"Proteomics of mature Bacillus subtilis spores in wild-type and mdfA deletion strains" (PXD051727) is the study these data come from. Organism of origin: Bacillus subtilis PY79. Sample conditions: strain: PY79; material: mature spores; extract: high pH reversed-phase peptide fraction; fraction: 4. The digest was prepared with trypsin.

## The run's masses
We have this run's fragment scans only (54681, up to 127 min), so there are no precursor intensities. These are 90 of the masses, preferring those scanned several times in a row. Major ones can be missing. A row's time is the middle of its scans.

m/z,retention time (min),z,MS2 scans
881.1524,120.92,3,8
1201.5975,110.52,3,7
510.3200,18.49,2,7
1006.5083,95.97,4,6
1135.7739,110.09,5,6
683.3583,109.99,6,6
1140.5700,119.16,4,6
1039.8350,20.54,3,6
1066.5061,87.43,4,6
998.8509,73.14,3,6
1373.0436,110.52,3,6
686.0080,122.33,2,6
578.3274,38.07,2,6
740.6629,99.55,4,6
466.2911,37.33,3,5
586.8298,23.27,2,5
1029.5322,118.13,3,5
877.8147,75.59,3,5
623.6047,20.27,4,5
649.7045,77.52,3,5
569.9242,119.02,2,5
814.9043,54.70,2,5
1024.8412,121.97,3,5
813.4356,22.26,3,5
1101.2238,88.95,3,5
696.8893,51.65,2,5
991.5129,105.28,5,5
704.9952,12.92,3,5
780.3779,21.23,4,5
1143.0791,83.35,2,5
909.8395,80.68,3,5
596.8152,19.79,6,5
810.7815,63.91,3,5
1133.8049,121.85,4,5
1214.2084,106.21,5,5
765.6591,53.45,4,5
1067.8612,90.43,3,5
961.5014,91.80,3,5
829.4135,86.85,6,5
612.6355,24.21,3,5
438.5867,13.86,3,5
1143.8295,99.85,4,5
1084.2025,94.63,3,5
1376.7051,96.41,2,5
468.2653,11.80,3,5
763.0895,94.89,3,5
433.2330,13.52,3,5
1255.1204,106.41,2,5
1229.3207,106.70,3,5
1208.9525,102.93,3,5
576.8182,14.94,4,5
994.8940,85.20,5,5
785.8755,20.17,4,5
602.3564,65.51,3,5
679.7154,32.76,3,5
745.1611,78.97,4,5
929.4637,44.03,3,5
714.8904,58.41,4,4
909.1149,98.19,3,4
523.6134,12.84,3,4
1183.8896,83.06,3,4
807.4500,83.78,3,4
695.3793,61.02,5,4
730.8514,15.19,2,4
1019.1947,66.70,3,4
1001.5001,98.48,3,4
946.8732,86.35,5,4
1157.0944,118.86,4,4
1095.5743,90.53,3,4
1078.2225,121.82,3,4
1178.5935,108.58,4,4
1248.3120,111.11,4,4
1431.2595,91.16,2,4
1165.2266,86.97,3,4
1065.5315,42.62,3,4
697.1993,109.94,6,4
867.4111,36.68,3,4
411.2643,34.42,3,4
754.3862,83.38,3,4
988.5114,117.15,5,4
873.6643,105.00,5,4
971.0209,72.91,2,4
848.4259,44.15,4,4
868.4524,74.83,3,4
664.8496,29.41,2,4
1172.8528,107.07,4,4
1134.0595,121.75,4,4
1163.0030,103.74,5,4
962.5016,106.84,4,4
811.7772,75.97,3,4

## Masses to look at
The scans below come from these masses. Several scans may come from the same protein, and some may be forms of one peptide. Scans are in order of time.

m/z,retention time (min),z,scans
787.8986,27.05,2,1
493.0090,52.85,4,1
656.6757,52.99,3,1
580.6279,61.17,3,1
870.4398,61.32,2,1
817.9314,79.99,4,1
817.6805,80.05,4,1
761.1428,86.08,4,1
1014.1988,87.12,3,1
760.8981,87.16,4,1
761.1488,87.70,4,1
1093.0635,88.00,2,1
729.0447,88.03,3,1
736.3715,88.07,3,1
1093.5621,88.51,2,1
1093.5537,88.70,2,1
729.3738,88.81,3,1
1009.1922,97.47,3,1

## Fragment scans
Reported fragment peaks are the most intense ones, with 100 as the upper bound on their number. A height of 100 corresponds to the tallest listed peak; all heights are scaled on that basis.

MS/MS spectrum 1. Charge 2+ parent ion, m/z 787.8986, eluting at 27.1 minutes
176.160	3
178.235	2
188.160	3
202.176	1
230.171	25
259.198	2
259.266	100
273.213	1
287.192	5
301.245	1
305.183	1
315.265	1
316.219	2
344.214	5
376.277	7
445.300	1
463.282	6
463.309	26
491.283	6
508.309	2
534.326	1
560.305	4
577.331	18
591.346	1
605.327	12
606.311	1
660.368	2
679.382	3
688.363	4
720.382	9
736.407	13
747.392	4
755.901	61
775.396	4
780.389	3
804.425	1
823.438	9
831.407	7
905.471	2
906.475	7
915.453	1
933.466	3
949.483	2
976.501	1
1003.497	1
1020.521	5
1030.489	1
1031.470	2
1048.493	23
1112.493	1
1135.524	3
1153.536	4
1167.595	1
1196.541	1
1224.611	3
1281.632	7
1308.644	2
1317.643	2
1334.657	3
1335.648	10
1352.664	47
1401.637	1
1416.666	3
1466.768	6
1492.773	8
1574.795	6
Peaks accounted for: 376.277 = y1 +K[TMT6plex] | 463.309 = y2 +S | 679.382 = y4 +TD | 736.407 = y5 +G | 823.438 = y6 +S | 287.192 = b1 +[TMT6plex]-G | 344.214 = b2 +G | 491.283 = b3 +F | 605.327 = b4 +N | 1112.493 = b9 | 445.300 = y2-H2O | 906.475 = y7-CH4SO | 1020.521 = y8-CH4SO | 1167.595 = y9-CH4SO | 1224.611 = y10-CH4SO | 688.363 = b5-CH4SO | 775.396 = b6-CH4SO | 933.466 = b8-CH4SO | 1048.493 = b9-CH4SO | 1135.524 = b10-CH4SO | 259.198 = a1 | 316.219 = a2 | 577.331 = a4 | 755.901 = precursor-CH4SO++ | 1574.795 = precursor | 230.171 = whole tag
Possible peptides:
* [TMT6plex]-GGFNM[Oxidation]SGTDSK[TMT6plex]	confident, 99%

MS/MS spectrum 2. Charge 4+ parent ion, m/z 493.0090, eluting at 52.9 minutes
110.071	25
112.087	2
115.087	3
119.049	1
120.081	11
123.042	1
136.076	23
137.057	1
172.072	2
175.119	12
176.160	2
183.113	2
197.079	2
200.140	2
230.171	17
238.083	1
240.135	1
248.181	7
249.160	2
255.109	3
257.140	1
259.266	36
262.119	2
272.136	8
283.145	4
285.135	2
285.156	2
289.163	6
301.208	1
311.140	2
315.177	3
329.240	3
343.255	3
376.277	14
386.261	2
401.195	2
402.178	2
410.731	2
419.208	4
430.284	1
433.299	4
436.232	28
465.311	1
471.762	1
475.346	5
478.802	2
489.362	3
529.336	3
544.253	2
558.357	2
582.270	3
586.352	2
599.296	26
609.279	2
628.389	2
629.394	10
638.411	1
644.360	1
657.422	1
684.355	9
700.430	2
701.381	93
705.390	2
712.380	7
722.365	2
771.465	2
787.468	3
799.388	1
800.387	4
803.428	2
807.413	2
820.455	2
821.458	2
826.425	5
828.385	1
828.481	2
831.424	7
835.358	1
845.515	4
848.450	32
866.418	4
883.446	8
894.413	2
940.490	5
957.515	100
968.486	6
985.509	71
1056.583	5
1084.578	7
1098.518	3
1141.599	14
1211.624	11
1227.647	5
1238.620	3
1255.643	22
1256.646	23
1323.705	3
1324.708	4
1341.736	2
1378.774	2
Peaks accounted for: 175.119 = y1 +R | 289.163 = y2 +N | 436.232 = y3 +F | 599.296 = y4 +Y | 712.380 = y5 +L | 826.425 = y6 +N | 883.446 = y7 +G | 301.208 = b1 +[TMT6plex]-A | 586.352 = b3 +RE | 701.381 = b4 +D | 848.450 = b5 +F | 985.509 = b6 +H | 1084.578 = b7 +V | 1141.599 = b8 +G | 1255.643 = b9 +N | 272.136 = y2-NH3 | 419.208 = y3-NH3 | 582.270 = y4-NH3 | 866.418 = y7-NH3 | 684.355 = b4-NH3 | 831.424 = b5-NH3 | 968.486 = b6-NH3 | 1238.620 = b9-NH3 | 558.357 = a3 | 820.455 = a5 | 957.515 = a6 | 1056.583 = a7 | 1227.647 = a9 | 172.072 = int GN | 257.140 = int FH-CO | 262.119 = int FN | 283.145 = int YF-CO | 285.135 = int FH | 285.156 = int GNL | 311.140 = int YF | 110.071 = H immonium | 112.087 = R-NH3 immonium | 120.081 = F immonium | 136.076 = Y immonium | 230.171 = whole tag | 821.458 = a5 isotope | 1256.646 = b9 isotope
Possible peptides:
* [TMT6plex]-AREDFHVGNLYFNR as its M+2 isotope	confident, 99%

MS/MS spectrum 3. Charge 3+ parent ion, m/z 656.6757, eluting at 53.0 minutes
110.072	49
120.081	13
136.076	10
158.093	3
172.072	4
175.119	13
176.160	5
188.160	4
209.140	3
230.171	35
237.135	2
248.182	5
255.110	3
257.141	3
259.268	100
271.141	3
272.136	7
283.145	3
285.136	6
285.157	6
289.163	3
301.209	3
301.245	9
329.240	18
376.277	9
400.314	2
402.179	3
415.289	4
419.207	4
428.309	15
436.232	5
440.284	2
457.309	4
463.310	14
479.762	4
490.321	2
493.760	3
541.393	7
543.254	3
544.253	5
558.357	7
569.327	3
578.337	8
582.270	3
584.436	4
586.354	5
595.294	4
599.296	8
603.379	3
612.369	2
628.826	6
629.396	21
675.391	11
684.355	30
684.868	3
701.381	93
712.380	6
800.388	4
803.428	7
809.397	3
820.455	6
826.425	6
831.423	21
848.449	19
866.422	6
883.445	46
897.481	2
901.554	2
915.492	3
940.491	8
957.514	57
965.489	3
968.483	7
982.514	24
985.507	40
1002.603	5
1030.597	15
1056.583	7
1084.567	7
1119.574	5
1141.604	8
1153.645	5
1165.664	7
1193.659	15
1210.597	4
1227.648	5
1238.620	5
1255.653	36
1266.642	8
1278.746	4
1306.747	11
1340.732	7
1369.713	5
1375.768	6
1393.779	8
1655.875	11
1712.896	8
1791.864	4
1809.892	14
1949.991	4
Peaks accounted for: 175.119 = y1 +R | 289.163 = y2 +N | 436.232 = y3 +F | 599.296 = y4 +Y | 712.380 = y5 +L | 826.425 = y6 +N | 883.445 = y7 +G | 982.514 = y8 +V | 1119.574 = y9 +H | 1266.642 = y10 +F | 301.209 = b1 +[TMT6plex]-A | 457.309 = b2 +R | 586.354 = b3 +E | 701.381 = b4 +D | 848.449 = b5 +F | 985.507 = b6 +H | 1141.604 = b8 +VG | 1255.653 = b9 +N | 684.868 = b10++ +L | 158.093 = y1-NH3 | 272.136 = y2-NH3 | 419.207 = y3-NH3 | 582.270 = y4-NH3 | 809.397 = y6-NH3 | 866.422 = y7-NH3 | 965.489 = y8-NH3 | 440.284 = b2-NH3 | 569.327 = b3-NH3 | 684.355 = b4-NH3 | 831.423 = b5-NH3 | 968.483 = b6-NH3 | 1238.620 = b9-NH3 | 558.357 = a3 | 820.455 = a5 | 957.514 = a6 | 1227.648 = a9 | 172.072 = int GN | 209.140 = int HV-CO | 237.135 = int HV | 257.141 = int FH-CO | 271.141 = int VGN | 285.136 = int FH | 285.157 = int GNL | 110.072 = H immonium | 120.081 = F immonium | 136.076 = Y immonium | 230.171 = whole tag
Possible peptides:
* [TMT6plex]-AREDFHVGNLYFNR as its M+1 isotope	confident, 99%

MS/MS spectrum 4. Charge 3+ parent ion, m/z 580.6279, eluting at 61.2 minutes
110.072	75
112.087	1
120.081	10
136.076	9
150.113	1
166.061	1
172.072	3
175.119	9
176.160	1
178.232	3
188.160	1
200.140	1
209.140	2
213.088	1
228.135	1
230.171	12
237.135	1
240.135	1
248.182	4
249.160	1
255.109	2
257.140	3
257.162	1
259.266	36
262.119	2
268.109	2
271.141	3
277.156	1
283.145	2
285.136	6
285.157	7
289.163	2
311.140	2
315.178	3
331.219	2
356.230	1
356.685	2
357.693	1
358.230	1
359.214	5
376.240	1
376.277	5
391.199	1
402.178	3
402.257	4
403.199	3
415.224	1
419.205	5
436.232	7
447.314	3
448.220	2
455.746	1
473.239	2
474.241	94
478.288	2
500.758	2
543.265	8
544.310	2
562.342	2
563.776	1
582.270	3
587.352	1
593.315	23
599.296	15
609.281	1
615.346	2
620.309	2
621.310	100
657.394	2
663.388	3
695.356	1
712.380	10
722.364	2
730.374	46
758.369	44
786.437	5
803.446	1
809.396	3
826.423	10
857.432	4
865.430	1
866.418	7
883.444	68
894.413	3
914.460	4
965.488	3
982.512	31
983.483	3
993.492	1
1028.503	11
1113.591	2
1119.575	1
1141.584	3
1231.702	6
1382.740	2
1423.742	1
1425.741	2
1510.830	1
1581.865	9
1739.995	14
Peaks accounted for: 175.119 = y1 +R | 289.163 = y2 +N | 436.232 = y3 +F | 599.296 = y4 +Y | 712.380 = y5 +L | 826.423 = y6 +N | 883.444 = y7 +G | 982.512 = y8 +V | 1119.575 = y9 +H | 359.214 = b1 +[TMT6plex]-E | 474.241 = b2 +D | 621.310 = b3 +F | 758.369 = b4 +H | 857.432 = b5 +V | 914.460 = b6 +G | 1028.503 = b7 +N | 1141.584 = b8 +L | 419.205 = y3-NH3 | 582.270 = y4-NH3 | 695.356 = y5-NH3 | 809.396 = y6-NH3 | 866.418 = y7-NH3 | 965.488 = y8-NH3 | 331.219 = a1 | 593.315 = a3 | 730.374 = a4 | 1113.591 = a8 | 172.072 = int GN | 200.140 = int NL-CO | 209.140 = int HV-CO | 228.135 = int NL | 237.135 = int HV | 249.160 = int LY-CO | 257.140 = int FH-CO | 262.119 = int FN | 271.141 = int VGN | 277.156 = int LY | 283.145 = int YF-CO | 285.136 = int FH | 285.157 = int GNL | 311.140 = int YF | 391.199 = int NLY | 448.220 = int GNLY | 110.072 = H immonium | 112.087 = R-NH3 immonium | 120.081 = F immonium | 136.076 = Y immonium | 230.171 = whole tag
Possible peptides:
* [TMT6plex]-EDFHVGNLYFNR	confident, 99%

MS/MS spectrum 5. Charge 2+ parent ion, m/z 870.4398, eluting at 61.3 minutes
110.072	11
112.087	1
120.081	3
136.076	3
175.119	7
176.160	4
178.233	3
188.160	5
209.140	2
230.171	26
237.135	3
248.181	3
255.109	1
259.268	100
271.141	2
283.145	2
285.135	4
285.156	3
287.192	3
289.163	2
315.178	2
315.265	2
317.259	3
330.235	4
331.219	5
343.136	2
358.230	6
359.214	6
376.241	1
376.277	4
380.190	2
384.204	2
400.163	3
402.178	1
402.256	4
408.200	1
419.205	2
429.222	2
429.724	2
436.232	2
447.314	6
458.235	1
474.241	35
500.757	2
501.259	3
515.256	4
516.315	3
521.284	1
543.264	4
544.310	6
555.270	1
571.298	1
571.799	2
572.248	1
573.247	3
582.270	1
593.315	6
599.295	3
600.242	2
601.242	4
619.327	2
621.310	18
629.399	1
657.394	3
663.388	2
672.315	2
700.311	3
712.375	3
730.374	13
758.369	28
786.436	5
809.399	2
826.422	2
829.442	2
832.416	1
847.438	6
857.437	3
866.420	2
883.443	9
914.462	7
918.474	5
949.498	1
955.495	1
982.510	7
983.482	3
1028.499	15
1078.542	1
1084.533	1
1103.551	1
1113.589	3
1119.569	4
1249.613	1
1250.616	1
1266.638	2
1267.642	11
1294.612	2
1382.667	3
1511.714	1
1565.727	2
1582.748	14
The same neutral mass as scan 4, at another charge and at about the same time. Shared peaks include scan 4's y2, y3, y4, y5, y6, y7, y8 and y9.
Peaks accounted for: 175.119 = y1 +R | 289.163 = y2 +N | 436.232 = y3 +F | 599.295 = y4 +Y | 712.375 = y5 +L | 826.422 = y6 +N | 883.443 = y7 +G | 982.510 = y8 +V | 1119.569 = y9 +H | 1266.638 = y10 +F | 359.214 = b1 +[TMT6plex]-E | 474.241 = b2 +D | 621.310 = b3 +F | 758.369 = b4 +H | 857.437 = b5 +V | 914.462 = b6 +G | 1028.499 = b7 +N | 571.298 = b8++ +L | 419.205 = y3-NH3 | 582.270 = y4-NH3 | 809.399 = y6-NH3 | 866.420 = y7-NH3 | 1249.613 = y10-NH3 | 331.219 = a1 | 593.315 = a3 | 730.374 = a4 | 829.442 = a5 | 271.141 = int VGN | 285.156 = int GNL | 384.204 = int FHV | 400.163 = int DFH | 408.200 = int HVGN | 110.072 = H immonium | 112.087 = R-NH3 immonium | 120.081 = F immonium | 136.076 = Y immonium | 230.171 = whole tag | 1250.616 = y10-NH3 isotope
Possible peptides:
* [TMT6plex]-EDFHVGNLYFNR	confident, 99%

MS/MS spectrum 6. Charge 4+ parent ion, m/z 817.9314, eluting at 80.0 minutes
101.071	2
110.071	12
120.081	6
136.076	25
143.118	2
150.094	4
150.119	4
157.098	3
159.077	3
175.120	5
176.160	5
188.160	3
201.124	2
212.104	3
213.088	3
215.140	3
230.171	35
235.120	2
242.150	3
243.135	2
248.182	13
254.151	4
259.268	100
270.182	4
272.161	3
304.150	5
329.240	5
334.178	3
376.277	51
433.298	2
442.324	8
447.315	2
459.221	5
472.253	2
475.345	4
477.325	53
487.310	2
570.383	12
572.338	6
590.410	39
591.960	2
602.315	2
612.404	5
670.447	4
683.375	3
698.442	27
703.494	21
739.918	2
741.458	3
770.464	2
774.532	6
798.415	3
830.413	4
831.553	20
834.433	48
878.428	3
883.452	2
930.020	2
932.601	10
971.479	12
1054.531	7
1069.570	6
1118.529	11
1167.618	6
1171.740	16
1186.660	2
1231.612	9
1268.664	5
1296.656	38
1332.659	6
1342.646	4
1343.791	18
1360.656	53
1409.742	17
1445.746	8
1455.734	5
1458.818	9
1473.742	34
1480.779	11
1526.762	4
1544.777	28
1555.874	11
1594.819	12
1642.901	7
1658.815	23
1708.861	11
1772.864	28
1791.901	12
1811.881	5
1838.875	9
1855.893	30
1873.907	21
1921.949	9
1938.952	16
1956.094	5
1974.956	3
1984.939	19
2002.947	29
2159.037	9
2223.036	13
Peaks accounted for: 376.277 = y1 +K[TMT6plex] | 477.325 = y2 +T | 590.410 = y3 +L | 703.494 = y4 +L | 774.532 = y5 +A | 831.553 = y6 +G | 932.601 = y7 +T | 572.338 = b3 +[TMT6plex]-ARD | 834.433 = b5 +FD | 1118.529 = b7 +HM[Oxidation] | 1231.612 = b8 +L | 1360.656 = b9 +E | 1473.742 = b10 +I | 1544.777 = b11 +A | 1658.815 = b12 +N | 1772.864 = b13 +N | 1873.907 = b14 +T | 2002.947 = b15 +E | 2223.036 = b17 +YG | 739.918 = y12-NH3++ | 1054.531 = b7-CH4SO | 1167.618 = b8-CH4SO | 1296.656 = b9-CH4SO | 1342.646 = b9-H2O | 1409.742 = b10-CH4SO | 1455.734 = b10-H2O | 1480.779 = b11-CH4SO | 1526.762 = b11-H2O | 1594.819 = b12-CH4SO | 1708.861 = b13-CH4SO | 878.428 = b13-NH3++ | 1855.893 = b14-H2O | 1938.952 = b15-CH4SO | 1984.939 = b15-H2O | 2159.037 = b17-CH4SO | 1332.659 = a9 | 1445.746 = a10 | 1974.956 = a15 | 159.077 = int TG | 215.140 = int LT | 242.150 = int GAL | 243.135 = int LE | 254.151 = int GLT-H2O | 272.161 = int GLT | 334.178 = int YGL | 110.071 = H immonium | 120.081 = F immonium | 136.076 = Y immonium | 230.171 = whole tag
Possible peptides:
* [TMT6plex]-ARDFDHM[Oxidation]LEIANNTEYGLTGALLTK[TMT6plex] as its M+1 isotope	confident, 99%

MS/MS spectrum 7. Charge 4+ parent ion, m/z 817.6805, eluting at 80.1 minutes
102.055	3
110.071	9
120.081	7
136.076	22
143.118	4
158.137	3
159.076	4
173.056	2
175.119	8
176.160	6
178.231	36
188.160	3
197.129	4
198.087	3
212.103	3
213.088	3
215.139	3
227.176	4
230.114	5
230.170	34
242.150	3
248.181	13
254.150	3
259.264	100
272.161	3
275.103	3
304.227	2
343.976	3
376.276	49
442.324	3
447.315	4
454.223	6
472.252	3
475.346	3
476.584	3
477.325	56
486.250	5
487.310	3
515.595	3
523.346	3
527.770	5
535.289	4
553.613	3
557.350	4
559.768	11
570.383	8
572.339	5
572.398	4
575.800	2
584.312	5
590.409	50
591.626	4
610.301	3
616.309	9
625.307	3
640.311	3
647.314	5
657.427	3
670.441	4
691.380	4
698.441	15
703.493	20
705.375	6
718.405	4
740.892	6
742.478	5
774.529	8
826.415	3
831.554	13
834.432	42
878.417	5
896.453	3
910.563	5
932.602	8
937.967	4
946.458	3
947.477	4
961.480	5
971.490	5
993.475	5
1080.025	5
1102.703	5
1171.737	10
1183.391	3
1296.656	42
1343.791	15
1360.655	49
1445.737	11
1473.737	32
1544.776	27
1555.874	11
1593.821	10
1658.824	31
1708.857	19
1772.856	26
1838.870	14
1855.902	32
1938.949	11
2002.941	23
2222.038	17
Peaks accounted for: 376.276 = y1 +K[TMT6plex] | 477.325 = y2 +T | 590.409 = y3 +L | 703.493 = y4 +L | 774.529 = y5 +A | 831.554 = y6 +G | 932.602 = y7 +T | 523.346 = y8++ +L | 1102.703 = y9 +G | 572.339 = b3 +[TMT6plex]-ARD | 834.432 = b5 +FD | 971.490 = b6 +H | 486.250 = b6++ | 559.768 = b7++ +M[Oxidation] | 616.309 = b8++ +L | 1360.655 = b9 +E | 454.223 = b9+++ | 1473.737 = b10 +I | 1544.776 = b11 +A | 515.595 = b11+++ | 1658.824 = b12 +N | 553.613 = b12+++ | 1772.856 = b13 +N | 591.626 = b13+++ | 625.307 = b14+++ +T | 2002.941 = b15 +E | 572.398 = y3-H2O | 1296.656 = b9-CH4SO | 1708.857 = b13-CH4SO | 878.417 = b13-NH3++ | 1855.902 = b14-H2O | 1938.949 = b15-CH4SO | 993.475 = b15-NH3++ | 1445.737 = a10 | 159.076 = int TG | 197.129 = int LT-H2O | 212.103 = int TGA-H2O | 215.139 = int LT | 227.176 = int LL | 230.114 = int TGA | 242.150 = int GAL | 254.150 = int GLT-H2O | 272.161 = int GLT | 102.055 = E immonium | 110.071 = H immonium | 120.081 = F immonium | 136.076 = Y immonium | 230.170 = whole tag
Possible peptides:
* [TMT6plex]-ARDFDHM[Oxidation]LEIANNTEYGLTGALLTK[TMT6plex]	confident, 99%

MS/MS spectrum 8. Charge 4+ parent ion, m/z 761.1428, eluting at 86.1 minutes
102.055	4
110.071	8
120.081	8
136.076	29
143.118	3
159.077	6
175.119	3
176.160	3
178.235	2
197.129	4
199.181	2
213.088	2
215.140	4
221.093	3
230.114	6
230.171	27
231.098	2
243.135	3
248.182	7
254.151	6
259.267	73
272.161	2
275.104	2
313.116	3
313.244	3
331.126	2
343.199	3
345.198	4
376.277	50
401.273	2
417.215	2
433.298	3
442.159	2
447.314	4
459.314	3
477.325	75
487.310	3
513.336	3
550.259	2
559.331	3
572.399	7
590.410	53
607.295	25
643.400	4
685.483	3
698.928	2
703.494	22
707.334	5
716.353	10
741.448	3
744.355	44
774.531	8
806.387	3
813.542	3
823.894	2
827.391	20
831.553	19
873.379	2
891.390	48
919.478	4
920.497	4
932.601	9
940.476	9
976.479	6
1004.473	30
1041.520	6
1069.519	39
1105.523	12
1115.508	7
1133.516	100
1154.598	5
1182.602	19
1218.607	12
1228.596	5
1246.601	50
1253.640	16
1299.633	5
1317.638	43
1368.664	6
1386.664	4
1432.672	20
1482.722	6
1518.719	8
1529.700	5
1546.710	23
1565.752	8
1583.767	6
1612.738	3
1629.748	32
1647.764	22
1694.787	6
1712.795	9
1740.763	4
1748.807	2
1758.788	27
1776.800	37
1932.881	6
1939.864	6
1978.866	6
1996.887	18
Compared with scan 7, the neutral mass is about 226.15 Da lighter. Recurring here: that scan's y1, y2, y3, y4, y5, y6 and y7. Moved by the same mass: that scan's b13 to 1546.710 (b11 here), b15 to 1776.800 (b13 here).
Peaks accounted for: 376.277 = y1 +K[TMT6plex] | 477.325 = y2 +T | 590.410 = y3 +L | 703.494 = y4 +L | 774.531 = y5 +A | 831.553 = y6 +G | 932.601 = y7 +T | 345.198 = b1 +[TMT6plex]-D | 607.295 = b3 +FD | 744.355 = b4 +H | 891.390 = b5 +M[Oxidation] | 1004.473 = b6 +L | 1133.516 = b7 +E | 1246.601 = b8 +I | 1317.638 = b9 +A | 1546.710 = b11 +NN[Deamidated] | 1647.764 = b12 +T | 1776.800 = b13 +E | 1939.864 = b14 +Y | 1996.887 = b15 +G | 459.314 = y2-H2O | 572.399 = y3-H2O | 685.483 = y4-H2O | 813.542 = y6-H2O | 827.391 = b5-CH4SO | 873.379 = b5-H2O | 940.476 = b6-CH4SO | 1069.519 = b7-CH4SO | 1115.508 = b7-H2O | 1182.602 = b8-CH4SO | 1228.596 = b8-H2O | 1253.640 = b9-CH4SO | 1299.633 = b9-H2O | 707.334 = b10-H2O++ | 1583.767 = b12-CH4SO | 1629.748 = b12-H2O | 1712.795 = b13-CH4SO | 1758.788 = b13-H2O | 1932.881 = b15-CH4SO | 1978.866 = b15-H2O | 976.479 = a6 | 1105.523 = a7 | 1218.607 = a8 | 1518.719 = a11 | 1748.807 = a13 | 159.077 = int TG | 197.129 = int LT-H2O | 213.088 = int TE-H2O | 215.140 = int LT | 221.093 = int YG | 230.114 = int TGA | 231.098 = int TE | 243.135 = int LE | 254.151 = int GLT-H2O | 272.161 = int GLT | 313.116 = int NN[Deamidated]T-H2O | 331.126 = int NN[Deamidated]T | 343.199 = int LTGA | 102.055 = E immonium | 110.071 = H immonium | 120.081 = F immonium | 136.076 = Y immonium | 230.171 = whole tag
Possible peptides:
* [TMT6plex]-DFDHM[Oxidation]LEIANN[Deamidated]TEYGLTGALLTK[TMT6plex]	tentative, 55%
* [TMT6plex]-DFDHM[Oxidation]LEIAN[Deamidated]NTEYGLTGALLTK[TMT6plex]	tentative, 45%

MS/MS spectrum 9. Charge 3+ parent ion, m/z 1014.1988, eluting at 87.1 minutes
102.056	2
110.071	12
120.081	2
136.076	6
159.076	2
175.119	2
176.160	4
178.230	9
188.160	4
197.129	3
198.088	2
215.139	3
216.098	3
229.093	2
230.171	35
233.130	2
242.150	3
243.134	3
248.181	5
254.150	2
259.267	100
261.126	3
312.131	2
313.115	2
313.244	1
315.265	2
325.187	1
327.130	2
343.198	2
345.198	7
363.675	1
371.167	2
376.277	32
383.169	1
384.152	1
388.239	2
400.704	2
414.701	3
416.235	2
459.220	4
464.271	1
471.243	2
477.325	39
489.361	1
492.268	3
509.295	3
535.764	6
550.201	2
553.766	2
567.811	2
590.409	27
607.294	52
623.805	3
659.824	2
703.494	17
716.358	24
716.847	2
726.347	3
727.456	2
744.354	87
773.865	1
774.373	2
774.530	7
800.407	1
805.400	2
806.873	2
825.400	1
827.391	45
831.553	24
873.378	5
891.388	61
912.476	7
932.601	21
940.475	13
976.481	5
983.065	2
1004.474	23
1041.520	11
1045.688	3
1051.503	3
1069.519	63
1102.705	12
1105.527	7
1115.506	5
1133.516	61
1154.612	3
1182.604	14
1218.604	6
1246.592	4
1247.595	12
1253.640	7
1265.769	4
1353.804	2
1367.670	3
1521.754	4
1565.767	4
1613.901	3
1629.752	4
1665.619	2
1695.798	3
Compared with scan 7, this peptide measures about 227.12 Da lighter. The peaks in common include that scan's y1, y2, y3, y4, y5, y6, y7 and y9. Shifted by that mass: scan 7's b9 to 1133.516 (b7 here), b10 to 1246.592 (b8 here).
Peaks accounted for: 376.277 = y1 +K[TMT6plex] | 477.325 = y2 +T | 590.409 = y3 +L | 703.494 = y4 +L | 774.530 = y5 +A | 831.553 = y6 +G | 932.601 = y7 +T | 1045.688 = y8 +L | 1102.705 = y9 +G | 1265.769 = y10 +Y | 345.198 = b1 +[TMT6plex]-D | 492.268 = b2 +F | 607.294 = b3 +D | 744.354 = b4 +H | 891.388 = b5 +M[Oxidation] | 1004.474 = b6 +L | 1133.516 = b7 +E | 1246.592 = b8 +I | 623.805 = b8++ | 1105.527 = b17++ | 726.347 = b4-H2O | 363.675 = b4-H2O++ | 827.391 = b5-CH4SO | 873.378 = b5-H2O | 940.475 = b6-CH4SO | 1069.519 = b7-CH4SO | 1115.506 = b7-H2O | 1182.604 = b8-CH4SO | 1253.640 = b9-CH4SO | 1629.752 = b12-NH3 | 464.271 = a2 | 716.358 = a4 | 976.481 = a6 | 1218.604 = a8 | 159.076 = int TG | 197.129 = int LT-H2O | 198.088 = int NT-H2O | 215.139 = int LT | 216.098 = int NT | 229.093 = int NN | 233.130 = int M[Oxidation]L-CO | 242.150 = int GAL | 243.134 = int LE | 261.126 = int M[Oxidation]L | 343.198 = int LTGA | 102.056 = E immonium | 110.071 = H immonium | 120.081 = F immonium | 136.076 = Y immonium | 230.171 = whole tag
Possible peptides:
* [TMT6plex]-DFDHM[Oxidation]LEIANNTEYGLTGALLTK[TMT6plex]	confident, 99%

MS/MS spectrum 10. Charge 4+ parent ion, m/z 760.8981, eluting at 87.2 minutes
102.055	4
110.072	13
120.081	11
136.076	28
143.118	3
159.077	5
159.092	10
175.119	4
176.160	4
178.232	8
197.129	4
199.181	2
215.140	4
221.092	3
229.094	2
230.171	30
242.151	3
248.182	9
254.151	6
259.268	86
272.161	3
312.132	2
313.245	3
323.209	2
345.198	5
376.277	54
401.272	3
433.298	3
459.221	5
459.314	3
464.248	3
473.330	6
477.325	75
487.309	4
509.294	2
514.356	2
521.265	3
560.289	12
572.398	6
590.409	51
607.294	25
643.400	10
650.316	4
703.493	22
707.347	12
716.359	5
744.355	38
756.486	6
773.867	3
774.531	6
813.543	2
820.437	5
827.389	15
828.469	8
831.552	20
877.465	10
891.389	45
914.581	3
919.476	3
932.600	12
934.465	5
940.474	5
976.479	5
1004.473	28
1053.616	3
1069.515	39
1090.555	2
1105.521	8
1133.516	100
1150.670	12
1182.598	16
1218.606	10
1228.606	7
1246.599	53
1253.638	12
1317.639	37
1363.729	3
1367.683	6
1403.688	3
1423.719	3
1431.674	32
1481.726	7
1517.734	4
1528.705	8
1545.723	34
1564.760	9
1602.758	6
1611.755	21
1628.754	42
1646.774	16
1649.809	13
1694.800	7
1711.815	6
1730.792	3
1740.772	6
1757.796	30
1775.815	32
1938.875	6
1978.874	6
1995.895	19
The same neutral mass as scan 9, at another charge and at about the same time. The peaks in common include that scan's b17++, y1, y2, y3, y4, y5, y6 and y7.
Peaks accounted for: 376.277 = y1 +K[TMT6plex] | 477.325 = y2 +T | 590.409 = y3 +L | 703.493 = y4 +L | 774.531 = y5 +A | 831.552 = y6 +G | 932.600 = y7 +T | 345.198 = b1 +[TMT6plex]-D | 607.294 = b3 +FD | 744.355 = b4 +H | 891.389 = b5 +M[Oxidation] | 1004.473 = b6 +L | 1133.516 = b7 +E | 1246.599 = b8 +I | 1317.639 = b9 +A | 1431.674 = b10 +N | 1545.723 = b11 +N | 1646.774 = b12 +T | 1775.815 = b13 +E | 1938.875 = b14 +Y | 1995.895 = b15 +G | 1105.521 = b17++ +LT | 459.314 = y2-H2O | 572.398 = y3-H2O | 813.543 = y6-H2O | 914.581 = y7-H2O | 827.389 = b5-CH4SO | 940.474 = b6-CH4SO | 1069.515 = b7-CH4SO | 1182.598 = b8-CH4SO | 1253.638 = b9-CH4SO | 650.316 = b9-H2O++ | 1367.683 = b10-CH4SO | 1481.726 = b11-CH4SO | 1528.705 = b11-NH3 | 1628.754 = b12-H2O | 1711.815 = b13-CH4SO | 1757.796 = b13-H2O | 1978.874 = b15-NH3 | 716.359 = a4 | 976.479 = a6 | 1218.606 = a8 | 1403.688 = a10 | 1517.734 = a11 | 159.077 = int TG | 197.129 = int LT-H2O | 215.140 = int LT | 221.092 = int YG | 229.094 = int NN | 242.151 = int GAL | 254.151 = int GLT-H2O | 272.161 = int GLT | 102.055 = E immonium | 110.072 = H immonium | 120.081 = F immonium | 136.076 = Y immonium | 230.171 = whole tag
Possible peptides:
* [TMT6plex]-DFDHM[Oxidation]LEIANNTEYGLTGALLTK[TMT6plex]	confident, 99%

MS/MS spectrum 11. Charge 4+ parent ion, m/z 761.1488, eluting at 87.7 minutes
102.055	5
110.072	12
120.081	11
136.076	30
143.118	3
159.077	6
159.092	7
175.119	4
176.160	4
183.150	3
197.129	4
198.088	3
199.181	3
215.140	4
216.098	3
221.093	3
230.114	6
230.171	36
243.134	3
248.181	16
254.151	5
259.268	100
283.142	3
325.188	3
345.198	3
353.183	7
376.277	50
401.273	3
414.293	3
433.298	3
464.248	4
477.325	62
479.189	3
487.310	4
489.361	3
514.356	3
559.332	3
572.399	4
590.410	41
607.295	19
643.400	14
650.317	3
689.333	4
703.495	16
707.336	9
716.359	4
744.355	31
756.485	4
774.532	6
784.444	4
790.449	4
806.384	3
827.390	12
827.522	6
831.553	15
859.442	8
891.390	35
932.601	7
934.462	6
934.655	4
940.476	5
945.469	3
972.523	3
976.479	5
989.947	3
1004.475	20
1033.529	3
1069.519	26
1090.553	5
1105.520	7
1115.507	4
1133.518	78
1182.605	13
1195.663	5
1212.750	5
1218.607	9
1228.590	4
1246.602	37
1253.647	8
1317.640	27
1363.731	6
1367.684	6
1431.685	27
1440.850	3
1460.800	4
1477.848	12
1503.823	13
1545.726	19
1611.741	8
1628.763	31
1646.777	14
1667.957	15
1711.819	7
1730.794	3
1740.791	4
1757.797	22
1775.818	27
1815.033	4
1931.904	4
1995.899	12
Peaks accounted for: 376.277 = y1 +K[TMT6plex] | 477.325 = y2 +T | 590.410 = y3 +L | 703.495 = y4 +L | 774.532 = y5 +A | 831.553 = y6 +G | 932.601 = y7 +T | 345.198 = b1 +[TMT6plex]-D | 607.295 = b3 +FD | 744.355 = b4 +H | 891.390 = b5 +M[Oxidation] | 1004.475 = b6 +L | 1133.518 = b7 +E | 1246.602 = b8 +I | 1317.640 = b9 +A | 1431.685 = b10 +N | 1545.726 = b11 +N | 1646.777 = b12 +T | 1775.818 = b13 +E | 1995.899 = b15 +YG | 1105.520 = b17++ +LT | 572.399 = y3-H2O | 1477.848 = y12-H2O | 827.390 = b5-CH4SO | 940.476 = b6-CH4SO | 1069.519 = b7-CH4SO | 1115.507 = b7-H2O | 1182.605 = b8-CH4SO | 1228.590 = b8-H2O | 1253.647 = b9-CH4SO | 650.317 = b9-H2O++ | 1367.684 = b10-CH4SO | 707.336 = b10-H2O++ | 1628.763 = b12-H2O | 1711.819 = b13-CH4SO | 1757.797 = b13-H2O | 1931.904 = b15-CH4SO | 989.947 = b15-NH3++ | 716.359 = a4 | 976.479 = a6 | 1218.607 = a8 | 159.077 = int TG | 197.129 = int LT-H2O | 198.088 = int NT-H2O | 215.140 = int LT | 216.098 = int NT | 221.093 = int YG | 230.114 = int TGA | 243.134 = int LE | 102.055 = E immonium | 110.072 = H immonium | 120.081 = F immonium | 136.076 = Y immonium | 230.171 = whole tag
Possible peptides:
* [TMT6plex]-DFDHM[Oxidation]LEIANNTEYGLTGALLTK[TMT6plex] as its M+1 isotope	confident, 99%

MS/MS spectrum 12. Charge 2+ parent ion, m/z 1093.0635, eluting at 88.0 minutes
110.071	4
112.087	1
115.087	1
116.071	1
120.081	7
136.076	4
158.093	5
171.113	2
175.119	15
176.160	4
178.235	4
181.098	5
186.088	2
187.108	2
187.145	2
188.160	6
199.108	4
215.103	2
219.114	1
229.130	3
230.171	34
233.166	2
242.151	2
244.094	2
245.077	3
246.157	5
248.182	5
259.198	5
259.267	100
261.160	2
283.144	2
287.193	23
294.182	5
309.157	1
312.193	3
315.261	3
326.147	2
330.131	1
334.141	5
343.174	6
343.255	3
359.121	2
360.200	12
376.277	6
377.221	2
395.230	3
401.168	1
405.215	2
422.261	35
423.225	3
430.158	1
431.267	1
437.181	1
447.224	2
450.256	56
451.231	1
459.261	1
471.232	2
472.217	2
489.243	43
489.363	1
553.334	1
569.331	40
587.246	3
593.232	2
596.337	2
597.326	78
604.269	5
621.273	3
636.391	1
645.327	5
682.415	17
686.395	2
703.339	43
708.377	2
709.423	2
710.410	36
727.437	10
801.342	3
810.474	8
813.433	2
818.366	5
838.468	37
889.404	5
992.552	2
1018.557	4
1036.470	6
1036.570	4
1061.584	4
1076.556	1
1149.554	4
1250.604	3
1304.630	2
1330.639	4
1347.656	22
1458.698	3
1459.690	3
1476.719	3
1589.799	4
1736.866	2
Peaks accounted for: 175.119 = y1 +R | 246.157 = y2 +A | 360.200 = y3 +N | 489.243 = y4 +E | 604.269 = y5 +D | 703.339 = y6 +V | 818.366 = y7 +D | 889.404 = y8 +A | 1036.470 = y9 +F | 1149.554 = y10 +I | 1250.604 = y11 +T | 1347.656 = y12 +P | 287.193 = b1 +[TMT6plex]-G | 450.256 = b2 +Y | 597.326 = b3 +F | 710.410 = b4 +I | 838.468 = b5 +Q | 1036.570 = b7 +PT | 158.093 = y1-NH3 | 229.130 = y2-NH3 | 343.174 = y3-NH3 | 471.232 = y4-H2O | 472.217 = y4-NH3 | 587.246 = y5-NH3 | 801.342 = y7-NH3 | 1330.639 = y12-NH3 | 1458.698 = y13-NH3 | 1018.557 = b7-H2O | 259.198 = a1 | 422.261 = a2 | 569.331 = a3 | 682.415 = a4 | 810.474 = a5 | 171.113 = int PT-CO | 181.098 = int PT-H2O | 186.088 = int NA | 187.108 = int DV-CO | 199.108 = int PT | 215.103 = int DV | 219.114 = int FA | 233.166 = int FI-CO | 242.151 = int IQ | 244.094 = int EN | 245.077 = int DE | 261.160 = int FI | 294.182 = int PTI-H2O | 312.193 = int PTI | 330.131 = int DVD | 334.141 = int FAD | 359.121 = int DEN | 401.168 = int ADVD | 430.158 = int DENA | 447.224 = int IFAD | 459.261 = int PTIF | 645.327 = int PTIFAD | 112.087 = R-NH3 immonium | 120.081 = F immonium | 136.076 = Y immonium | 230.171 = whole tag | 1459.690 = y13-NH3 isotope
Possible peptides:
* [TMT6plex]-GYFIQPTIFADVDENAR	confident, 99%

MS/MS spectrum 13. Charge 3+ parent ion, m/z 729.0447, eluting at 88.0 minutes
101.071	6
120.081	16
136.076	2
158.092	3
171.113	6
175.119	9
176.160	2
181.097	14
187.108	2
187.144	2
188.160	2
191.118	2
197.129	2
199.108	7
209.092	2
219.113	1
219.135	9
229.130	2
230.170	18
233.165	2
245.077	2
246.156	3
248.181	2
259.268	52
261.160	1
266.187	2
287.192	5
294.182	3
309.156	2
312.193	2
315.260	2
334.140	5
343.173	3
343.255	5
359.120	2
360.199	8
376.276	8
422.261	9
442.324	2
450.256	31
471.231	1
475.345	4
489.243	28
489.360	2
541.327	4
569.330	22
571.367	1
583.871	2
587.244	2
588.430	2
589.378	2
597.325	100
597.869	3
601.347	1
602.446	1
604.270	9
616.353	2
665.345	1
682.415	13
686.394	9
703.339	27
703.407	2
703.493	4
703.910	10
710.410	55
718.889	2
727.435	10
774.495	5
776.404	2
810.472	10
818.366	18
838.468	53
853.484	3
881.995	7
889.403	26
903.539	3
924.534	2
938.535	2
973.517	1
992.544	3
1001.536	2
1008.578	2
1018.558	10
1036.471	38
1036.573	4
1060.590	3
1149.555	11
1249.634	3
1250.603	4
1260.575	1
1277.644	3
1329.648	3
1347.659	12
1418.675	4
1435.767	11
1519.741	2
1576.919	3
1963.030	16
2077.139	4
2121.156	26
Same neutral mass as scan 12, at another charge and at about the same time. The peaks in common include scan 12's y5, y6, y7, y8, y9, y10, y11 and y12.
Peaks accounted for: 175.119 = y1 +R | 246.156 = y2 +A | 360.199 = y3 +N | 489.243 = y4 +E | 604.270 = y5 +D | 703.339 = y6 +V | 818.366 = y7 +D | 889.403 = y8 +A | 1036.471 = y9 +F | 1149.555 = y10 +I | 1250.603 = y11 +T | 1347.659 = y12 +P | 287.192 = b1 +[TMT6plex]-G | 450.256 = b2 +Y | 597.325 = b3 +F | 710.410 = b4 +I | 838.468 = b5 +Q | 1036.573 = b7 +PT | 158.092 = y1-NH3 | 229.130 = y2-NH3 | 343.173 = y3-NH3 | 471.231 = y4-H2O | 587.244 = y5-NH3 | 1329.648 = y12-H2O | 1018.558 = b7-H2O | 422.261 = a2 | 569.330 = a3 | 682.415 = a4 | 810.472 = a5 | 1008.578 = a7 | 171.113 = int PT-CO | 181.097 = int PT-H2O | 191.118 = int FA-CO | 199.108 = int PT | 219.113 = int FA | 233.165 = int FI-CO | 245.077 = int DE | 261.160 = int FI | 294.182 = int PTI-H2O | 312.193 = int PTI | 334.140 = int FAD | 359.120 = int DEN | 101.071 = Q immonium | 120.081 = F immonium | 136.076 = Y immonium | 230.170 = whole tag
Possible peptides:
* [TMT6plex]-GYFIQPTIFADVDENAR	confident, 99%
Probably mixed in: [TMT6plex]-AFEFK[TMT6plex]LPDIGEGIHEGEIVK[TMT6plex] (4+, m/z 729.67): 376.276 = y1 | 475.345 = y2 | 588.430 = y3 | 774.495 = y5 | 903.539 = y6 | 1576.919 = b10

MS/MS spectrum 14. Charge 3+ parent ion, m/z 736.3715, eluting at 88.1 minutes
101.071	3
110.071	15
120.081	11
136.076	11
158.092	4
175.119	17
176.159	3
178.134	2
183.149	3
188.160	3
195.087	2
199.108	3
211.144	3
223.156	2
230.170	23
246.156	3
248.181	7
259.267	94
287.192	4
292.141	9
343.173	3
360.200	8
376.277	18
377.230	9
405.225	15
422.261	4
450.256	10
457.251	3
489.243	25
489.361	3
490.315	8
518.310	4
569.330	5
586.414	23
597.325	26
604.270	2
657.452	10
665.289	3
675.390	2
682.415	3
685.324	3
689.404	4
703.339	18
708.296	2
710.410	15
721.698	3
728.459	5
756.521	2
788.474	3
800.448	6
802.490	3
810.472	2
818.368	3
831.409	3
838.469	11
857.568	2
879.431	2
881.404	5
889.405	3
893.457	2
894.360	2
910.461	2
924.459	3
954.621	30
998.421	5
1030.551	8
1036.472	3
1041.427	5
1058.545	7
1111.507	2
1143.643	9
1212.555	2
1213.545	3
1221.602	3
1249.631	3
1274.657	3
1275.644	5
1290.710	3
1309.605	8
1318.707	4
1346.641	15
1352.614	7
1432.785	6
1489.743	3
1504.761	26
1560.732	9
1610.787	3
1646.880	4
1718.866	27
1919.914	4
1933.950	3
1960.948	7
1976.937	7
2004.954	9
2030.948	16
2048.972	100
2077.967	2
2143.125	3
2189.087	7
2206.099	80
Peaks accounted for: -
Possible peptides: unknown

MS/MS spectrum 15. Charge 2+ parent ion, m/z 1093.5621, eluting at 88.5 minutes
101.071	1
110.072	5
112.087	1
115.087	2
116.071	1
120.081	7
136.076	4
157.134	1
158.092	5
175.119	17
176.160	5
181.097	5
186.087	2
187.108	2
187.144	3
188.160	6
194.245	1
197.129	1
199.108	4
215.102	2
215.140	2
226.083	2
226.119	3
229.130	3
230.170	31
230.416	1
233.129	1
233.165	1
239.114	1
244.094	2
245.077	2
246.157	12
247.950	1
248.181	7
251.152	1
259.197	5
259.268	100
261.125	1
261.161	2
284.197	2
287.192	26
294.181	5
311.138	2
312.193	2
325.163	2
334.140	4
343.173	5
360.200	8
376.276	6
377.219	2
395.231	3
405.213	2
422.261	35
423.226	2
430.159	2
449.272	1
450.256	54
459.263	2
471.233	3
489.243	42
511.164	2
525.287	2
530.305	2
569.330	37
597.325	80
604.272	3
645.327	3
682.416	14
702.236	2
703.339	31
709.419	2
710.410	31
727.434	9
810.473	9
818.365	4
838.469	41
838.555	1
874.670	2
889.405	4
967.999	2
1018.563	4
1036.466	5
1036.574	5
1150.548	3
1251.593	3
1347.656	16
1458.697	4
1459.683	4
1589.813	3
Peaks accounted for: 175.119 = y1 +R | 246.157 = y2 +A | 360.200 = y3 +N | 489.243 = y4 +E | 604.272 = y5 +D | 703.339 = y6 +V | 818.365 = y7 +D | 889.405 = y8 +A | 1036.466 = y9 +F | 1347.656 = y12 +PTI | 287.192 = b1 +[TMT6plex]-G | 450.256 = b2 +Y | 597.325 = b3 +F | 710.410 = b4 +I | 838.469 = b5 +Q | 1036.574 = b7 +PT | 158.092 = y1-NH3 | 229.130 = y2-NH3 | 343.173 = y3-NH3 | 471.233 = y4-H2O | 1458.697 = y13-NH3 | 1018.563 = b7-H2O | 259.197 = a1 | 422.261 = a2 | 569.330 = a3 | 682.416 = a4 | 810.473 = a5 | 181.097 = int PT-H2O | 186.087 = int NA | 187.108 = int DV-CO | 187.144 = int TI-CO | 197.129 = int TI-H2O | 199.108 = int PT | 215.102 = int DV | 215.140 = int TI | 226.083 = int EN-H2O | 226.119 = int QP | 233.165 = int FI-CO | 244.094 = int EN | 245.077 = int DE | 261.161 = int FI | 294.181 = int PTI-H2O | 311.138 = int YF | 312.193 = int PTI | 334.140 = int FAD | 430.159 = int DENA | 459.263 = int PTIF | 645.327 = int PTIFAD | 101.071 = Q immonium | 112.087 = R-NH3 immonium | 120.081 = F immonium | 136.076 = Y immonium | 230.170 = whole tag
Possible peptides:
* [TMT6plex]-GYFIQPTIFADVDENAR as its M+1 isotope	confident, 99%

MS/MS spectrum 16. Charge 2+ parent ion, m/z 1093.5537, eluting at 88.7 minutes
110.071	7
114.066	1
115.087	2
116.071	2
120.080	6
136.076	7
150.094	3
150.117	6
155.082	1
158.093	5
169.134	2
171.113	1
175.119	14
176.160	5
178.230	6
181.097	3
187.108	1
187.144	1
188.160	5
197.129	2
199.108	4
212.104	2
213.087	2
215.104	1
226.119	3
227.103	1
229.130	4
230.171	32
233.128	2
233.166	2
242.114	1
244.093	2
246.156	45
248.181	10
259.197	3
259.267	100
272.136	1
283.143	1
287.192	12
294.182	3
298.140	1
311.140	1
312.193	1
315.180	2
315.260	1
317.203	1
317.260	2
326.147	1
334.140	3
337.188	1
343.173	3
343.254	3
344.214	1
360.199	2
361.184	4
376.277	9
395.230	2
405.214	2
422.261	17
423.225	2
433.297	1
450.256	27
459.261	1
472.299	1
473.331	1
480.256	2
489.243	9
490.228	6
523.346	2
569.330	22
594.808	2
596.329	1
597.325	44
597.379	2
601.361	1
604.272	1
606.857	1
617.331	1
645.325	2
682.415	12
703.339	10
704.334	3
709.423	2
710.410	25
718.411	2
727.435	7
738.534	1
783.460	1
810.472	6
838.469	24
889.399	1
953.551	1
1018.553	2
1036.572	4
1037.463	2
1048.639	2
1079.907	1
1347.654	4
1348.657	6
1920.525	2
Peaks accounted for: 175.119 = y1 +R | 246.156 = y2 +A | 360.199 = y3 +N | 489.243 = y4 +E | 604.272 = y5 +D | 703.339 = y6 +V | 889.399 = y8 +AD | 1347.654 = y12 | 287.192 = b1 +[TMT6plex]-G | 450.256 = b2 +Y | 597.325 = b3 +F | 710.410 = b4 +I | 838.469 = b5 +Q | 1036.572 = b7 +PT | 158.093 = y1-NH3 | 229.130 = y2-NH3 | 343.173 = y3-NH3 | 1018.553 = b7-H2O | 259.197 = a1 | 422.261 = a2 | 569.330 = a3 | 682.415 = a4 | 810.472 = a5 | 171.113 = int PT-CO | 181.097 = int PT-H2O | 187.108 = int DV-CO | 199.108 = int PT | 215.104 = int DV | 226.119 = int QP | 244.093 = int EN | 283.143 = int YF-CO | 294.182 = int PTI-H2O | 311.140 = int YF | 312.193 = int PTI | 334.140 = int FAD | 459.261 = int PTIF | 645.325 = int PTIFAD | 120.080 = F immonium | 136.076 = Y immonium | 230.171 = whole tag | 1348.657 = y12 isotope
Possible peptides:
* [TMT6plex]-GYFIQPTIFADVDENAR as its M+1 isotope	tentative, 45%
* [TMT6plex]-GYFIQPTIFADVDEN[Deamidated]AR	doubtful, 10%

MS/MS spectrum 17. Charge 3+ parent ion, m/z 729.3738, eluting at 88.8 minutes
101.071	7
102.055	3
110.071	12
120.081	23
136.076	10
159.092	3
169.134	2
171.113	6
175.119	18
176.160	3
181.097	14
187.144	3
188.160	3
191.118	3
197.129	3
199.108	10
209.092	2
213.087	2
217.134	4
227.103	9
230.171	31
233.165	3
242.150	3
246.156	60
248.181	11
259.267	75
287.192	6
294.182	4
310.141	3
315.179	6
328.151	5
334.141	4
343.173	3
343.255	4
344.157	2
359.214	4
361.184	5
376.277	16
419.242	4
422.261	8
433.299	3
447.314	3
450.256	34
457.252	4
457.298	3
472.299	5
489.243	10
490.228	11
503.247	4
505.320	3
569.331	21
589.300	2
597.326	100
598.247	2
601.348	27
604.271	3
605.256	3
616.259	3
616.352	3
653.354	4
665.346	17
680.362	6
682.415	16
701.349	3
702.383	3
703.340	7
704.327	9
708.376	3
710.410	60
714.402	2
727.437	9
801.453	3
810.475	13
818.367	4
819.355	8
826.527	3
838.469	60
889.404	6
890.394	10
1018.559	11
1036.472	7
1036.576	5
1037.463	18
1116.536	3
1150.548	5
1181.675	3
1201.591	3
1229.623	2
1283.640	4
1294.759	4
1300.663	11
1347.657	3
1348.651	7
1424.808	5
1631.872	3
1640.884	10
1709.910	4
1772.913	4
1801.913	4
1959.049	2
Compared with scan 12, this peptide measures about 0.99 Da heavier. The peaks in common include scan 12's b1, b2, b3, b4, b5, b7, y1 and y2. Moved by the same mass: scan 12's y3 to 361.184, y4 to 490.228, y5 to 605.256, y6 to 704.327, y7 to 819.355.
Peaks accounted for: 175.119 = y1 +R | 246.156 = y2 +A | 361.184 = y3 +N[Deamidated] | 181.097 = y3++ | 490.228 = y4 +E | 605.256 = y5 +D | 704.327 = y6 +V | 819.355 = y7 +D | 890.394 = y8 +A | 1037.463 = y9 +F | 1150.548 = y10 +I | 1348.651 = y12 +PT | 287.192 = b1 +[TMT6plex]-G | 450.256 = b2 +Y | 597.326 = b3 +F | 710.410 = b4 +I | 838.469 = b5 +Q | 1036.576 = b7 +PT | 343.173 = y3-H2O | 344.157 = y3-NH3 | 1018.559 = b7-H2O | 422.261 = a2 | 569.331 = a3 | 682.415 = a4 | 810.475 = a5 | 171.113 = int PT-CO | 199.108 = int PT | 242.150 = int IQ | 334.141 = int FAD | 101.071 = Q immonium | 102.055 = E immonium | 120.081 = F immonium | 136.076 = Y immonium | 230.171 = whole tag
Possible peptides:
* [TMT6plex]-GYFIQPTIFADVDEN[Deamidated]AR	fairly confident, 90%

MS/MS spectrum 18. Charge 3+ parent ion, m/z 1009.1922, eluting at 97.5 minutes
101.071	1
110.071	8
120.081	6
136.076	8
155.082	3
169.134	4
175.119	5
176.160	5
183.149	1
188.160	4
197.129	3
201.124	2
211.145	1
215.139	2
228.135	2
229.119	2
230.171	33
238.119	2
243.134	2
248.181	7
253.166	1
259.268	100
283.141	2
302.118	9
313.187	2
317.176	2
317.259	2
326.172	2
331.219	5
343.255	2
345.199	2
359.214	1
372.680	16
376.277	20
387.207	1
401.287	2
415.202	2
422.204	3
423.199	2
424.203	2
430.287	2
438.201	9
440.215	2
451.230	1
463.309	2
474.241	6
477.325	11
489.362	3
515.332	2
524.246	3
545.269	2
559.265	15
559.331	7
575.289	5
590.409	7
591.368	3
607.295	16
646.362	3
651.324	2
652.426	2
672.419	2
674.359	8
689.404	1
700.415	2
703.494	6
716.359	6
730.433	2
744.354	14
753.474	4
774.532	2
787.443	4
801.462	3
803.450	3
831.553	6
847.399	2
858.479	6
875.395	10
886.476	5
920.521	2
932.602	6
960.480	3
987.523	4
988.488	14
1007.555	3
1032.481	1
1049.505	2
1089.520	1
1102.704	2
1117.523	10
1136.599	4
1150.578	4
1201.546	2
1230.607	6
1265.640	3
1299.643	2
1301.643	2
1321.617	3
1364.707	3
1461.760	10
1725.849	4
Peaks accounted for: 376.277 = y1 +K[TMT6plex] | 477.325 = y2 +T | 590.409 = y3 +L | 703.494 = y4 +L | 774.532 = y5 +A | 831.553 = y6 +G | 932.602 = y7 +T | 1102.704 = y9 +GL | 345.199 = b1 +[TMT6plex]-D | 607.295 = b3 +FD | 744.354 = b4 +H | 372.680 = b4++ | 875.395 = b5 +M | 438.201 = b5++ | 988.488 = b6 +L | 1117.523 = b7 +E | 559.265 = b7++ | 1230.607 = b8 +I | 1301.643 = b9 +A | 651.324 = b9++ | 716.359 = a4 | 847.399 = a5 | 960.480 = a6 | 1089.520 = a7 | 110.071 = H immonium | 120.081 = F immonium | 136.076 = Y immonium | 230.171 = whole tag
Possible peptides:
* [TMT6plex]-DFDHMLEIANN[Deamidated]TEYGLTGALLTK[TMT6plex]	tentative, 40%
* [TMT6plex]-DFDHMLEIAN[Deamidated]NTEYGLTGALLTK[TMT6plex]	doubtful, 35%
* [TMT6plex]-DFDHMLEIANNTEYGLTGALLTK[TMT6plex] as its M+1 isotope	doubtful, 15%

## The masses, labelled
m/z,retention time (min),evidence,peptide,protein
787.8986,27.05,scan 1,[TMT6plex]-GGFNM[Oxidation]SGTDSK[TMT6plex],rocA
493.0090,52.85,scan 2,[TMT6plex]-AREDFHVGNLYFNR as its M+2 isotope,rocA
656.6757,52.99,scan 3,[TMT6plex]-AREDFHVGNLYFNR as its M+1 isotope,rocA
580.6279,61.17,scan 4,[TMT6plex]-EDFHVGNLYFNR,rocA
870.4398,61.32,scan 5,[TMT6plex]-EDFHVGNLYFNR,rocA
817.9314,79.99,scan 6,[TMT6plex]-ARDFDHM[Oxidation]LEIANNTEYGLTGALLTK[TMT6plex] as its M+1 isotope,rocA
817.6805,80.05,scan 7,[TMT6plex]-ARDFDHM[Oxidation]LEIANNTEYGLTGALLTK[TMT6plex],rocA
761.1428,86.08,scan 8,[TMT6plex]-DFDHM[Oxidation]LEIANN[Deamidated]TEYGLTGALLTK[TMT6plex] (site uncertain),rocA
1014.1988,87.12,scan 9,[TMT6plex]-DFDHM[Oxidation]LEIANNTEYGLTGALLTK[TMT6plex],rocA
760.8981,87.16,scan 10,[TMT6plex]-DFDHM[Oxidation]LEIANNTEYGLTGALLTK[TMT6plex],rocA
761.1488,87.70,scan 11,[TMT6plex]-DFDHM[Oxidation]LEIANNTEYGLTGALLTK[TMT6plex] as its M+1 isotope,rocA
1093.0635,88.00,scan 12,[TMT6plex]-GYFIQPTIFADVDENAR,rocA
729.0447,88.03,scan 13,[TMT6plex]-GYFIQPTIFADVDENAR,rocA
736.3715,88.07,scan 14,unknown,-
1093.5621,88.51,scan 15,[TMT6plex]-GYFIQPTIFADVDENAR as its M+1 isotope,rocA
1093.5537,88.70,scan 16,[TMT6plex]-GYFIQPTIFADVDENAR as its M+1 isotope (only a guess),"rocA, if the peptide is right"
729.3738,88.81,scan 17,[TMT6plex]-GYFIQPTIFADVDEN[Deamidated]AR,rocA
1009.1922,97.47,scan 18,[TMT6plex]-DFDHMLEIANN[Deamidated]TEYGLTGALLTK[TMT6plex] (uncertain),rocA

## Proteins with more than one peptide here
- Scans 1, 2, 3, 4, 5, 6, 7, 8, 9, 10, 11, 12, 13, 15, 17 and 18: 6 peptides of 1-pyrroline-5-carboxylate dehydrogenase (rocA, P39634). These scans cover residues 395-411, 427-451, 459-472 and 485-495 of its 515 residues. Scan 16 may belong here too.